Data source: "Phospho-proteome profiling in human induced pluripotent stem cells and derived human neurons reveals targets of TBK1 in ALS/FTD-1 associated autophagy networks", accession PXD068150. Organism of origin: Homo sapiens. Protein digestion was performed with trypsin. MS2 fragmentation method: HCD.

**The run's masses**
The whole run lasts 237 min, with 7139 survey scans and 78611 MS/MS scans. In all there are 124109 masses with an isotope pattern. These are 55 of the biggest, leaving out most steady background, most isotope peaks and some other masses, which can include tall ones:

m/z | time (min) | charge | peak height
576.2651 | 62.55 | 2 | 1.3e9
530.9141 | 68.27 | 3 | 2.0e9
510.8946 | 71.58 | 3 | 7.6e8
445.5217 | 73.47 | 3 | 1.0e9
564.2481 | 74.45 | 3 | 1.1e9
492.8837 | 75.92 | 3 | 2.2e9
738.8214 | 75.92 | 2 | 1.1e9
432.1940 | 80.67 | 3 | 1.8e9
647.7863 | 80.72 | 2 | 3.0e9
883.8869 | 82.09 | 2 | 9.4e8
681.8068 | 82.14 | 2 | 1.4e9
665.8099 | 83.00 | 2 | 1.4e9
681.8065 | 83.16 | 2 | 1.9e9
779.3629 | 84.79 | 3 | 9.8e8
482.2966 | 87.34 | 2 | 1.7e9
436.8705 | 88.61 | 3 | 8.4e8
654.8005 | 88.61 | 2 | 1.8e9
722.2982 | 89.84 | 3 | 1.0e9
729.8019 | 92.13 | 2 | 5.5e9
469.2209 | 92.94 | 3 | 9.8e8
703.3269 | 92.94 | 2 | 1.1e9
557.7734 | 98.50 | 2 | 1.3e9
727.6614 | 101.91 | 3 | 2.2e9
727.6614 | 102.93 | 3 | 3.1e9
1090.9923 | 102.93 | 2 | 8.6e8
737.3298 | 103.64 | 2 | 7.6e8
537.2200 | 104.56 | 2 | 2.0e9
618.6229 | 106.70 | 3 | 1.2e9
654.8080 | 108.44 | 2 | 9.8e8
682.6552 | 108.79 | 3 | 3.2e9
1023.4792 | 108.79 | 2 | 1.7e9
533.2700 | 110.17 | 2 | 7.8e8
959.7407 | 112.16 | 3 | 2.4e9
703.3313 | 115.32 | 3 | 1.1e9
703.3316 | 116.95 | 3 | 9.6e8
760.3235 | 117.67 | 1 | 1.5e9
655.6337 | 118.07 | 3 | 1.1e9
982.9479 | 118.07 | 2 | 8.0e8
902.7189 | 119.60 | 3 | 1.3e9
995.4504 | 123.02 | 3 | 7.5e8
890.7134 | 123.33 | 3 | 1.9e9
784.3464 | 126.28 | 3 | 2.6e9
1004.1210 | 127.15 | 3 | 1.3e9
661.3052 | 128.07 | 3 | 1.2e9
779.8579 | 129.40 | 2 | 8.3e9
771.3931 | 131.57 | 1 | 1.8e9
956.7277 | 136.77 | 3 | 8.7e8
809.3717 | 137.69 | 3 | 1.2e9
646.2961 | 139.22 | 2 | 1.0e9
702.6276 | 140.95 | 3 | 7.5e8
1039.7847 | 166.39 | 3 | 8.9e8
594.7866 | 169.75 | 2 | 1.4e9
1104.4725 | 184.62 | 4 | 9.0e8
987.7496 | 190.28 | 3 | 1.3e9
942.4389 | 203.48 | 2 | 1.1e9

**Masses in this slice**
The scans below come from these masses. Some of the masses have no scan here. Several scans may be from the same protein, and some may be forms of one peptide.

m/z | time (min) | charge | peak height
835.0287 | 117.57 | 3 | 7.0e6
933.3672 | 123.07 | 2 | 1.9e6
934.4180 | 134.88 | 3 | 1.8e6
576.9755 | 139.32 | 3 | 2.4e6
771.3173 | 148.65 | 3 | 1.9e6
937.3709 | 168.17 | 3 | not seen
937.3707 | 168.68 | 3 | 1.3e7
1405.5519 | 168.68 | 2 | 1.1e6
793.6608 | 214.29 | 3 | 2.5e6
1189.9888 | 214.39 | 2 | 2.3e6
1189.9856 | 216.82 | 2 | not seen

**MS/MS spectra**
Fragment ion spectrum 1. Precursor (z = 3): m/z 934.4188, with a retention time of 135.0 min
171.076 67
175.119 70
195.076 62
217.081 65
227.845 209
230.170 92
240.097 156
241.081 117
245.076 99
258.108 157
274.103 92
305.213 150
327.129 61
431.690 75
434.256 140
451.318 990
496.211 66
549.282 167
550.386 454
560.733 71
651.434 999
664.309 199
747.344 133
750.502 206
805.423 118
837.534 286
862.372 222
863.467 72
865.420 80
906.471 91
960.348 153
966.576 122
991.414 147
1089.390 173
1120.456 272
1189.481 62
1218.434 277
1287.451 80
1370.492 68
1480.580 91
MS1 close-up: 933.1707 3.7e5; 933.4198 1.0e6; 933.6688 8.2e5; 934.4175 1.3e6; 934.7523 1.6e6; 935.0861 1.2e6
Sequences that fit: {"[+304.2071]-EDDT[+79.9663]DEESTGDEQESVTVK[+304.2071]": "99%"}
Labelled peaks:
171.076 67 "?"
175.119 70 "?"
195.076 62 "?"
217.081 65 "internal ES"
227.845 209 "?"
230.170 92 "?"
240.097 156 "internal EQ-H2O"
241.081 117 "?"
245.076 99 "internal DE"
258.108 157 "internal EQ"
274.103 92 "internal TGD"
305.213 150 "tag ion"
327.129 61 "?"
431.690 75 "?"
434.256 140 "b1+"
451.318 990 "y1+"
496.211 66 "?"
549.282 167 "b2+"
550.386 454 "y2+"
560.733 71 "?"
651.434 999 "y3+"
664.309 199 "b3+"
747.344 133 "b4-H3PO4+"
750.502 206 "y4+"
805.423 118 "?"
837.534 286 "y5+"
862.372 222 "b5-H3PO4+"
863.467 72 "?"
865.420 80 "?"
906.471 91 "?"
960.348 153 "b5+"
966.576 122 "y6+"
991.414 147 "b6-H3PO4+"
1089.390 173 "b6+"
1120.456 272 "b7-H3PO4+"
1189.481 62 "?"
1218.434 277 "b7+"
1287.451 80 "b8-H2O+"
1370.492 68 "?"
1480.580 91 "b11-H3PO4+"

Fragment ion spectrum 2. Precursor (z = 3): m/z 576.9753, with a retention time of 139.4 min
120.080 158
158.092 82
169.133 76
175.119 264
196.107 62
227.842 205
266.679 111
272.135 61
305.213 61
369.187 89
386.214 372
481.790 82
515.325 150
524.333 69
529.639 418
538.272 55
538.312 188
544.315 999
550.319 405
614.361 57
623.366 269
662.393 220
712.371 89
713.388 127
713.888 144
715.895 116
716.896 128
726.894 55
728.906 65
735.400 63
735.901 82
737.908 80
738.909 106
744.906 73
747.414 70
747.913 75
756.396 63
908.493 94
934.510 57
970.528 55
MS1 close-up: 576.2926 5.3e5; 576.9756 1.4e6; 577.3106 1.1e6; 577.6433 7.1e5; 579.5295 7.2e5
Sequences that fit: {"[+304.2071]-ARFPVSITS[+79.9663]PNR": "85%", "[+304.2071]-ARFPVSIT[+79.9663]SPNR": "5%"}
Labelled peaks (first sequence):
120.080 158 "F immonium"
158.092 82 "y1-NH3+"
169.133 76 "?"
175.119 264 "y1+"
196.107 62 "?"
227.842 205 "?"
266.679 111 "b2++"
272.135 61 "y2-NH3+"
305.213 61 "tag ion"
369.187 89 "y3-NH3+"
386.214 372 "y3+"
481.790 82 "b6++"
515.325 150 "b2-NH3+"
524.333 69 "?"
529.639 418 "?"
538.272 55 "?"
538.312 188 "?"
544.315 999 "precursor-H3PO4+++"
550.319 405 "?"
614.361 57 "?"
623.366 269 "b9-H3PO4++"
662.393 220 "b3-NH3+"
712.371 89 "b10-NH3++"
713.388 127 "?"
713.888 144 "?"
715.895 116 "?"
716.896 128 "?"
726.894 55 "?"
728.906 65 "b11-H3PO4++"
735.400 63 "?"
735.901 82 "?"
737.908 80 "?"
738.909 106 "?"
744.906 73 "?"
747.414 70 "?"
747.913 75 "?"
756.396 63 "y7-H3PO4+"
908.493 94 "?"
934.510 57 "?"
970.528 55 "?"

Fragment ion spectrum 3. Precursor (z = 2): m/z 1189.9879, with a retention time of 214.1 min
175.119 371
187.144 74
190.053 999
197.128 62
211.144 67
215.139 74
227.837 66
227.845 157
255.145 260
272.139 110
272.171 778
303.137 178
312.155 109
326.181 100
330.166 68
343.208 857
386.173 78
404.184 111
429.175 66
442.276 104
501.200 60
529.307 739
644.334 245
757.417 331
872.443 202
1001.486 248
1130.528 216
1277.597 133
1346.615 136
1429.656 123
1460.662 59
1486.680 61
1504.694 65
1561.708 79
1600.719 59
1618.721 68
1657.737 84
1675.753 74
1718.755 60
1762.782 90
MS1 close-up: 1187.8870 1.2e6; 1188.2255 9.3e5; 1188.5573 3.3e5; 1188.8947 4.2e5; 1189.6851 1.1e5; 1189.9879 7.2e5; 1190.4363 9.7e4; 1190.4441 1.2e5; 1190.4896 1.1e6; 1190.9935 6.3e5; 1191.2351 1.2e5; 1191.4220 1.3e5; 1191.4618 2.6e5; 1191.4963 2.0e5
Sequences that fit: {"[+42.0106]-M[+15.9949]LTDSGGGGTS[+79.9663]FEEDLDSVAPR": "95%"}
Labelled peaks:
175.119 371 "y1+"
187.144 74 "internal LT-CO"
190.053 999 "b1+"
197.128 62 "internal LT-H2O"
211.144 67 "?"
215.139 74 "internal LT"
227.837 66 "?"
227.845 157 "?"
255.145 260 "y2-NH3+"
272.139 110 "?"
272.171 778 "y2+"
303.137 178 "b2+"
312.155 109 "internal LTD-H2O"
326.181 100 "y3-NH3+"
330.166 68 "internal LTD"
343.208 857 "y3+"
386.173 78 "b3-H2O+"
404.184 111 "b3+"
429.175 66 "?"
442.276 104 "y4+"
501.200 60 "b4-H2O+"
529.307 739 "y5+"
644.334 245 "y6+"
757.417 331 "y7+"
872.443 202 "y8+"
1001.486 248 "y9+"
1130.528 216 "y10+"
1277.597 133 "y11+"
1346.615 136 "y12-H3PO4+"
1429.656 123 "?"
1460.662 59 "?"
1486.680 61 "?"
1504.694 65 "y14-H3PO4+"
1561.708 79 "y15-H3PO4+"
1600.719 59 "?"
1618.721 68 "y16-H3PO4+"
1657.737 84 "?"
1675.753 74 "y17-H3PO4+"
1718.755 60 "?"
1762.782 90 "y18-H3PO4+"

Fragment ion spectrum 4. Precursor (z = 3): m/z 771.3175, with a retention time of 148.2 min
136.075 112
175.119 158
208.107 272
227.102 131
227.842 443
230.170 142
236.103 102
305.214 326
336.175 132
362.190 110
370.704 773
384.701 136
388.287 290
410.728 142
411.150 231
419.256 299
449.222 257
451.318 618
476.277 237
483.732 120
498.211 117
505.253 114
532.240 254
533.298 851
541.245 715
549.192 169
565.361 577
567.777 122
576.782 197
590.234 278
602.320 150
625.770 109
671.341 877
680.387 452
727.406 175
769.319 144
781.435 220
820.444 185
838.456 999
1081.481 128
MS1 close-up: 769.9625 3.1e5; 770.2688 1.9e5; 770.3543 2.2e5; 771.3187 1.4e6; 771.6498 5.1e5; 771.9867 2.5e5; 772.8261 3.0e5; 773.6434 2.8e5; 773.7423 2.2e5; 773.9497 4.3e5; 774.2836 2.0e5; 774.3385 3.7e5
Sequences that fit: {"[+304.2071]-NGGS[+79.9663]S[+79.9663]PES[+79.9663]DVGTDNK[+304.2071]": "99%"}
Labelled peaks:
136.075 112 "?"
175.119 158 "?"
208.107 272 "?"
227.102 131 "internal PE"
227.842 443 "?"
230.170 142 "?"
236.103 102 "?"
305.214 326 "tag ion"
336.175 132 "?"
362.190 110 "?"
370.704 773 "?"
384.701 136 "?"
388.287 290 "?"
410.728 142 "y5-H2O++"
411.150 231 "?"
419.256 299 "b1+"
449.222 257 "?"
451.318 618 "y1+"
476.277 237 "b2+"
483.732 120 "?"
498.211 117 "?"
505.253 114 "?"
532.240 254 "?"
533.298 851 "b3+"
541.245 715 "?"
549.192 169 "?"
565.361 577 "y2+"
567.777 122 "?"
576.782 197 "?"
590.234 278 "?"
602.320 150 "b4-H3PO4+"
625.770 109 "?"
671.341 877 "?"
680.387 452 "y3+"
727.406 175 "?"
769.319 144 "b5-H3PO4+"
781.435 220 "y4+"
820.444 185 "y5-H2O+"
838.456 999 "y5+"
1081.481 128 "?"

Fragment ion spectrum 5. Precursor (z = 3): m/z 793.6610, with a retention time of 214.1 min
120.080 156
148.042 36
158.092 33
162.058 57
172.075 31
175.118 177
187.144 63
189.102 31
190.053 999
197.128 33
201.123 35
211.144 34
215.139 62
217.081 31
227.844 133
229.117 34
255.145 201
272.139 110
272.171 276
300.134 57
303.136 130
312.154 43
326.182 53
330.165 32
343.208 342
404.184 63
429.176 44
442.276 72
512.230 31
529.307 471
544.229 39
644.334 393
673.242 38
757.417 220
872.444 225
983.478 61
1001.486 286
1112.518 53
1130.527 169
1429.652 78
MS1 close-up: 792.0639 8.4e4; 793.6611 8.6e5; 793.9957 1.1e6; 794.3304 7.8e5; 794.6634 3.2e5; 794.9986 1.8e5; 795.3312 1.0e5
Sequences that fit: {"[+42.0106]-M[+15.9949]LTDS[+79.9663]GGGGTSFEEDLDSVAPR": "35%", "[+42.0106]-M[+15.9949]LTDSGGGGT[+79.9663]SFEEDLDSVAPR": "35%", "[+42.0106]-M[+15.9949]LTDSGGGGTS[+79.9663]FEEDLDSVAPR": "30%"}
Labelled peaks (first sequence):
120.080 156 "F immonium"
148.042 36 "?"
158.092 33 "y1-NH3+"
162.058 57 "a1+"
172.075 31 "?"
175.118 177 "y1+"
187.144 63 "internal LT-CO"
189.102 31 "?"
190.053 999 "b1+"
197.128 33 "internal LT-H2O"
201.123 35 "internal DL-CO"
211.144 34 "?"
215.139 62 "internal LT"
217.081 31 "internal TD"
227.844 133 "?"
229.117 34 "internal DL"
255.145 201 "y2-NH3+"
272.139 110 "?"
272.171 276 "y2+"
300.134 57 "?"
303.136 130 "b2+"
312.154 43 "internal LTD-H2O"
326.182 53 "y3-NH3+"
330.165 32 "internal LTD"
343.208 342 "y3+"
404.184 63 "b3+"
429.176 44 "?"
442.276 72 "y4+"
512.230 31 "?"
529.307 471 "y5+"
544.229 39 "?"
644.334 393 "y6+"
673.242 38 "?"
757.417 220 "y7+"
872.444 225 "y8+"
983.478 61 "y9-H2O+"
1001.486 286 "y9+"
1112.518 53 "y10-H2O+"
1130.527 169 "y10+"
1429.652 78 "?"

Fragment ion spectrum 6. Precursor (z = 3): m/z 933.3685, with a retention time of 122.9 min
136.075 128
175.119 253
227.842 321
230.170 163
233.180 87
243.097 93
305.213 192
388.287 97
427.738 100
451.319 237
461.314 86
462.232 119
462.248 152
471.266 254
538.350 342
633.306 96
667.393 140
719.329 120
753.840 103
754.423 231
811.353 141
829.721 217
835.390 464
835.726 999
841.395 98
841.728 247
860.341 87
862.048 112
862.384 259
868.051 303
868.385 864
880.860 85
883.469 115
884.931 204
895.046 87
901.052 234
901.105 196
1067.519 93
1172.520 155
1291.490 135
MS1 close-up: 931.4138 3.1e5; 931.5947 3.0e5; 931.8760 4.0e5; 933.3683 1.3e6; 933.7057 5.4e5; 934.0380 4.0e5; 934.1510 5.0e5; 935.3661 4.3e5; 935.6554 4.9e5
Sequences that fit: {"[+304.2071]-RTYES[+79.9663]GSES[+79.9663]GDS[+79.9663]DESESK[+304.2071]": "45%", "[+304.2071]-RTYES[+79.9663]GS[+79.9663]ESGDS[+79.9663]DESESK[+304.2071]": "40%", "[+304.2071]-RTYES[+79.9663]GS[+79.9663]ES[+79.9663]GDSDESESK[+304.2071]": "5%"}
Labelled peaks (first sequence):
136.075 128 "Y immonium"
175.119 253 "?"
227.842 321 "?"
230.170 163 "?"
233.180 87 "?"
243.097 93 "?"
305.213 192 "tag ion"
388.287 97 "?"
427.738 100 "b4++"
451.319 237 "y1+"
461.314 86 "b1+"
462.232 119 "?"
462.248 152 "b5-H3PO4++"
471.266 254 "?"
538.350 342 "y2+"
633.306 96 "?"
667.393 140 "y3+"
719.329 120 "?"
753.840 103 "?"
754.423 231 "y4+"
811.353 141 "?"
829.721 217 "?"
835.390 464 "?"
835.726 999 "?"
841.395 98 "?"
841.728 247 "?"
860.341 87 "?"
862.048 112 "?"
862.384 259 "?"
868.051 303 "?"
868.385 864 "?"
880.860 85 "?"
883.469 115 "y5+"
884.931 204 "?"
895.046 87 "?"
901.052 234 "?"
901.105 196 "?"
1067.519 93 "y7-H3PO4+"
1172.520 155 "?"
1291.490 135 "?"

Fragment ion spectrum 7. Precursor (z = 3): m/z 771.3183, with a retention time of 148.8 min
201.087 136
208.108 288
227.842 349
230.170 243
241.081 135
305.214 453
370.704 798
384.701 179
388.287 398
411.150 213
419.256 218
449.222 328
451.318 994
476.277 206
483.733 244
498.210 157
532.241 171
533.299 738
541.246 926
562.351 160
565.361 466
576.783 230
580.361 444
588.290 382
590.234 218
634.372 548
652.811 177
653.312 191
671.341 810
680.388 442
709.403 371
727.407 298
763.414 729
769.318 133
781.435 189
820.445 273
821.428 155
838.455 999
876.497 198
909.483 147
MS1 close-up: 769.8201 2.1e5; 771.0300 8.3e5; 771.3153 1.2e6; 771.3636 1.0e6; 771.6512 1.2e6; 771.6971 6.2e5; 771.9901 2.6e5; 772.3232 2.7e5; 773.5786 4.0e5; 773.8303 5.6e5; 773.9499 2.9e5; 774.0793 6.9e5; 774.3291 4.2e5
The same precursor as scan 4. Shared peaks include that scan's b1+, b2+, b3+, y1+, y2+, y3+, y4+ and y5+.
Sequences that fit: {"[+304.2071]-NGGS[+79.9663]S[+79.9663]PES[+79.9663]DVGTDNK[+304.2071]": "98%"}
Labelled peaks:
201.087 136 "?"
208.108 288 "?"
227.842 349 "?"
230.170 243 "?"
241.081 135 "?"
305.214 453 "tag ion"
370.704 798 "?"
384.701 179 "?"
388.287 398 "?"
411.150 213 "?"
419.256 218 "b1+"
449.222 328 "?"
451.318 994 "y1+"
476.277 206 "b2+"
483.733 244 "?"
498.210 157 "?"
532.241 171 "?"
533.299 738 "b3+"
541.246 926 "?"
562.351 160 "?"
565.361 466 "y2+"
576.783 230 "?"
580.361 444 "?"
588.290 382 "?"
590.234 218 "?"
634.372 548 "?"
652.811 177 "?"
653.312 191 "?"
671.341 810 "?"
680.388 442 "y3+"
709.403 371 "?"
727.407 298 "?"
763.414 729 "?"
769.318 133 "b5-H3PO4+"
781.435 189 "y4+"
820.445 273 "y5-H2O+"
821.428 155 "y5-NH3+"
838.455 999 "y5+"
876.497 198 "?"
909.483 147 "?"

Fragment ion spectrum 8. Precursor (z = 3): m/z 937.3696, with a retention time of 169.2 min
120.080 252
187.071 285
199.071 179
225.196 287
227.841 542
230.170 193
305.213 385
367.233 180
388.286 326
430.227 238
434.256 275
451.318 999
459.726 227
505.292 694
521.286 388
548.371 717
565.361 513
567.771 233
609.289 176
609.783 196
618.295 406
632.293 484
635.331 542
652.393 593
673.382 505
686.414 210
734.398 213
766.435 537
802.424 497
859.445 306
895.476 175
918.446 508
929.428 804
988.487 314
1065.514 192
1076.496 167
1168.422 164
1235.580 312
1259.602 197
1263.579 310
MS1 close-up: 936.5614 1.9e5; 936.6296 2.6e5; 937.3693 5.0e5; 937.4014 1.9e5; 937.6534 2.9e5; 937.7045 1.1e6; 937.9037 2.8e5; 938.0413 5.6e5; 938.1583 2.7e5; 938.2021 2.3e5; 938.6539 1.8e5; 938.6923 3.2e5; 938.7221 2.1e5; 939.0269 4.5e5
Sequences that fit: {"[+304.2071]-TDNVS[+79.9663]DFSES[+79.9663]S[+79.9663]DSENSNK[+304.2071]": "20%", "[+304.2071]-TDNVS[+79.9663]DFS[+79.9663]ES[+79.9663]SDSENSNK[+304.2071]": "15%", "[+304.2071]-TDNVS[+79.9663]DFSESS[+79.9663]DS[+79.9663]ENSNK[+304.2071]": "15%", "[+304.2071]-TDNVS[+79.9663]DFS[+79.9663]ESS[+79.9663]DSENSNK[+304.2071]": "15%", "something unlisted": "35%"}
Labelled peaks (first sequence):
120.080 252 "F immonium"
187.071 285 "?"
199.071 179 "?"
225.196 287 "?"
227.841 542 "?"
230.170 193 "?"
305.213 385 "tag ion"
367.233 180 "?"
388.286 326 "?"
430.227 238 "?"
434.256 275 "?"
451.318 999 "y1+"
459.726 227 "?"
505.292 694 "?"
521.286 388 "b2+"
548.371 717 "?"
565.361 513 "y2+"
567.771 233 "?"
609.289 176 "?"
609.783 196 "?"
618.295 406 "?"
632.293 484 "?"
635.331 542 "b3+"
652.393 593 "y3+"
673.382 505 "?"
686.414 210 "?"
734.398 213 "b4+"
766.435 537 "y4+"
802.424 497 "?"
859.445 306 "?"
895.476 175 "y5+"
918.446 508 "b6-H3PO4+"
929.428 804 "?"
988.487 314 "?"
1065.514 192 "b7-H3PO4+"
1076.496 167 "?"
1168.422 164 "?"
1235.580 312 "?"
1259.602 197 "?"
1263.579 310 "?"

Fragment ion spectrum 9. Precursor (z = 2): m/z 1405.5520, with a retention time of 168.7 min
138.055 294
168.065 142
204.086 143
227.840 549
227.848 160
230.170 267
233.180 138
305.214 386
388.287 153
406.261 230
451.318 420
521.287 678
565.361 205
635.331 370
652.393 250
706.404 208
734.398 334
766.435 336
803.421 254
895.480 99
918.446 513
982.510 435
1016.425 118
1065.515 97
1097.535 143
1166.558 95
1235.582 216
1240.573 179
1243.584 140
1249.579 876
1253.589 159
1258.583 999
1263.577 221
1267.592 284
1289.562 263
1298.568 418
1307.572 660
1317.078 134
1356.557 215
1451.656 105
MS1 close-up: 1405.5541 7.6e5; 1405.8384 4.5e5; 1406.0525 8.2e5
Sequences that fit: {"[+304.2071]-TDNVS[+79.9663]DFS[+79.9663]ESS[+79.9663]DSENSNK[+304.2071]": "80%", "[+304.2071]-TDNVS[+79.9663]DFS[+79.9663]ES[+79.9663]SDSENSNK[+304.2071]": "15%"}
Labelled peaks (first sequence):
138.055 294 "?"
168.065 142 "?"
204.086 143 "?"
227.840 549 "?"
227.848 160 "?"
230.170 267 "?"
233.180 138 "?"
305.214 386 "tag ion"
388.287 153 "?"
406.261 230 "b1+"
451.318 420 "y1+"
521.287 678 "b2+"
565.361 205 "y2+"
635.331 370 "b3+"
652.393 250 "y3+"
706.404 208 "a4+"
734.398 334 "b4+"
766.435 336 "y4+"
803.421 254 "b5-H3PO4+"
895.480 99 "y5+"
918.446 513 "b6-H3PO4+"
982.510 435 "y6+"
1016.425 118 "b6+"
1065.515 97 "b7-H3PO4+"
1097.535 143 "y7+"
1166.558 95 "y8-H3PO4+"
1235.582 216 "?"
1240.573 179 "?"
1243.584 140 "?"
1249.579 876 "?"
1253.589 159 "y9-H3PO4+"
1258.583 999 "?"
1263.577 221 "?"
1267.592 284 "?"
1289.562 263 "?"
1298.568 418 "?"
1307.572 660 "?"
1317.078 134 "?"
1356.557 215 "precursor-H3PO4++"
1451.656 105 "?"

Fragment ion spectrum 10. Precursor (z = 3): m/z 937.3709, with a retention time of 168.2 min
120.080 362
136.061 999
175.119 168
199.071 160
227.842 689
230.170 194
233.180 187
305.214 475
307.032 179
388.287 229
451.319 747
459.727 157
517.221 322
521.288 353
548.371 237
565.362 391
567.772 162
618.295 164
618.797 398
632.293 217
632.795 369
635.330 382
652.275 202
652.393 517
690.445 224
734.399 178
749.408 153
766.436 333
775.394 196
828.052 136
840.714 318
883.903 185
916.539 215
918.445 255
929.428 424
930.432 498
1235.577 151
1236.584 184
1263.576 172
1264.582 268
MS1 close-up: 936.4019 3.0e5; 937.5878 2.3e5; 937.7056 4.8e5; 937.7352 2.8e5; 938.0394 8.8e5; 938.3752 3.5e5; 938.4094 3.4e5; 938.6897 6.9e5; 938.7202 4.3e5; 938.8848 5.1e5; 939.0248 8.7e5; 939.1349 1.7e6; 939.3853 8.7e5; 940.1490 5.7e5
Sequences that fit: {"[+304.2071]-TDNVS[+79.9663]DFS[+79.9663]ESS[+79.9663]DSENSNK[+304.2071]": "20%", "[+304.2071]-TDNVS[+79.9663]DFS[+79.9663]ES[+79.9663]SDSENSNK[+304.2071]": "15%", "[+304.2071]-TDNVS[+79.9663]DFSES[+79.9663]S[+79.9663]DSENSNK[+304.2071]": "15%", "[+304.2071]-TDNVS[+79.9663]DFSESS[+79.9663]DS[+79.9663]ENSNK[+304.2071]": "15%", "something unlisted": "35%"}
Labelled peaks (first sequence):
120.080 362 "F immonium"
136.061 999 "?"
175.119 168 "?"
199.071 160 "?"
227.842 689 "?"
230.170 194 "?"
233.180 187 "?"
305.214 475 "tag ion"
307.032 179 "?"
388.287 229 "?"
451.319 747 "y1+"
459.727 157 "?"
517.221 322 "?"
521.288 353 "b2+"
548.371 237 "?"
565.362 391 "y2+"
567.772 162 "?"
618.295 164 "?"
618.797 398 "?"
632.293 217 "?"
632.795 369 "?"
635.330 382 "b3+"
652.275 202 "?"
652.393 517 "y3+"
690.445 224 "?"
734.399 178 "b4+"
749.408 153 "y4-NH3+"
766.436 333 "y4+"
775.394 196 "?"
828.052 136 "?"
840.714 318 "?"
883.903 185 "?"
916.539 215 "?"
918.445 255 "b6-H3PO4+"
929.428 424 "?"
930.432 498 "?"
1235.577 151 "?"
1236.584 184 "?"
1263.576 172 "?"
1264.582 268 "?"

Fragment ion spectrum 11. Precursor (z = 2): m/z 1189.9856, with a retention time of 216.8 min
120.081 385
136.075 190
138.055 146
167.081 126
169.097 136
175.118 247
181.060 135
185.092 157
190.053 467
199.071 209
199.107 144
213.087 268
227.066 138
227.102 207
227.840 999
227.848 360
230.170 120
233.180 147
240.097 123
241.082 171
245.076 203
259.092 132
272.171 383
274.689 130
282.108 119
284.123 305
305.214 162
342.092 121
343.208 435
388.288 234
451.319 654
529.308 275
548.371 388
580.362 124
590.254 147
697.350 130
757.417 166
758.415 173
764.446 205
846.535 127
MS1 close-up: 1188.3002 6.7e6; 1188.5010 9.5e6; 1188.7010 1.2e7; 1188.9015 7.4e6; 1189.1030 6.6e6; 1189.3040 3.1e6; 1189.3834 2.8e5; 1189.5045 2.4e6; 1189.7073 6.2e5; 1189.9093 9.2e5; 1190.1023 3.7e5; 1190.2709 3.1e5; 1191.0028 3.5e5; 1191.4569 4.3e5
Sequences that fit: {"[+42.0106]-M[+15.9949]LTDSGGGGTS[+79.9663]FEEDLDSVAPR": "45%", "[+42.0106]-M[+15.9949]LT[+79.9663]DSGGGGTSFEEDLDSVAPR": "15%", "[+42.0106]-M[+15.9949]LTDS[+79.9663]GGGGTSFEEDLDSVAPR": "15%", "[+42.0106]-M[+15.9949]LTDSGGGGT[+79.9663]SFEEDLDSVAPR": "15%"}
Labelled peaks (first sequence):
120.081 385 "F immonium"
136.075 190 "?"
138.055 146 "?"
167.081 126 "?"
169.097 136 "?"
175.118 247 "y1+"
181.060 135 "?"
185.092 157 "?"
190.053 467 "b1+"
199.071 209 "?"
199.107 144 "?"
213.087 268 "?"
227.066 138 "?"
227.102 207 "?"
227.840 999 "?"
227.848 360 "?"
230.170 120 "?"
233.180 147 "?"
240.097 123 "?"
241.082 171 "?"
245.076 203 "?"
259.092 132 "?"
272.171 383 "y2+"
274.689 130 "?"
282.108 119 "?"
284.123 305 "?"
305.214 162 "?"
342.092 121 "?"
343.208 435 "y3+"
388.288 234 "?"
451.319 654 "?"
529.308 275 "y5+"
548.371 388 "?"
580.362 124 "?"
590.254 147 "?"
697.350 130 "?"
757.417 166 "y7+"
758.415 173 "?"
764.446 205 "?"
846.535 127 "?"

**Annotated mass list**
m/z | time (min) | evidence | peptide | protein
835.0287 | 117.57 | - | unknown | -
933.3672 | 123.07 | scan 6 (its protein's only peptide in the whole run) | [+304.2071]-RTYES[+79.9663]GSES[+79.9663]GDS[+79.9663]DESESK[+304.2071] (site uncertain) | JMJD1C (rests on one peptide)
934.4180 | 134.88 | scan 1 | [+304.2071]-EDDT[+79.9663]DEESTGDEQESVTVK[+304.2071] | ASXL2
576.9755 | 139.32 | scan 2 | [+304.2071]-ARFPVSITS[+79.9663]PNR (site uncertain) | ASXL2
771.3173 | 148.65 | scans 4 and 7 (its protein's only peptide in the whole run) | [+304.2071]-NGGS[+79.9663]S[+79.9663]PES[+79.9663]DVGTDNK[+304.2071] | JMJD1C (rests on one peptide)
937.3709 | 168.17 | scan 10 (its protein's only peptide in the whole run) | [+304.2071]-TDNVS[+79.9663]DFS[+79.9663]ESS[+79.9663]DSENSNK[+304.2071] (only a guess) | JMJD1C, if the peptide is right (rests on one peptide)
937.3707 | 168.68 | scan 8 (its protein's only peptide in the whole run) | [+304.2071]-TDNVS[+79.9663]DFSES[+79.9663]S[+79.9663]DSENSNK[+304.2071] (only a guess) | JMJD1C, if the peptide is right (rests on one peptide)
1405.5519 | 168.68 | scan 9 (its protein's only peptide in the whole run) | [+304.2071]-TDNVS[+79.9663]DFS[+79.9663]ESS[+79.9663]DSENSNK[+304.2071] (site uncertain) | JMJD1C (rests on one peptide)
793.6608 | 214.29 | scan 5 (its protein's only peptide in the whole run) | [+42.0106]-M[+15.9949]LTDS[+79.9663]GGGGTSFEEDLDSVAPR (site uncertain) | ANKHD1 (rests on one peptide)
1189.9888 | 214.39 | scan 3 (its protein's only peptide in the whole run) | [+42.0106]-M[+15.9949]LTDSGGGGTS[+79.9663]FEEDLDSVAPR | ANKHD1 (rests on one peptide)
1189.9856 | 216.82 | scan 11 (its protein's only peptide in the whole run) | [+42.0106]-M[+15.9949]LTDSGGGGTS[+79.9663]FEEDLDSVAPR (site uncertain) | ANKHD1 (rests on one peptide)

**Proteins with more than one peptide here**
- Scans 1 and 2: 2 peptides of Putative Polycomb group protein ASXL2 (ASXL2, Q76L83). These scans cover residues 640-651 and 1178-1196 of its 1435 residues.
- Scans 4, 6, 7 and 9: 3 peptides of Probable JmjC domain-containing histone demethylation protein 2C (JMJD1C, Q15652). These scans cover residues 369-386, 1620-1637 and 1985-1999 of its 2540 residues. Scans 8 and 10 may belong here too.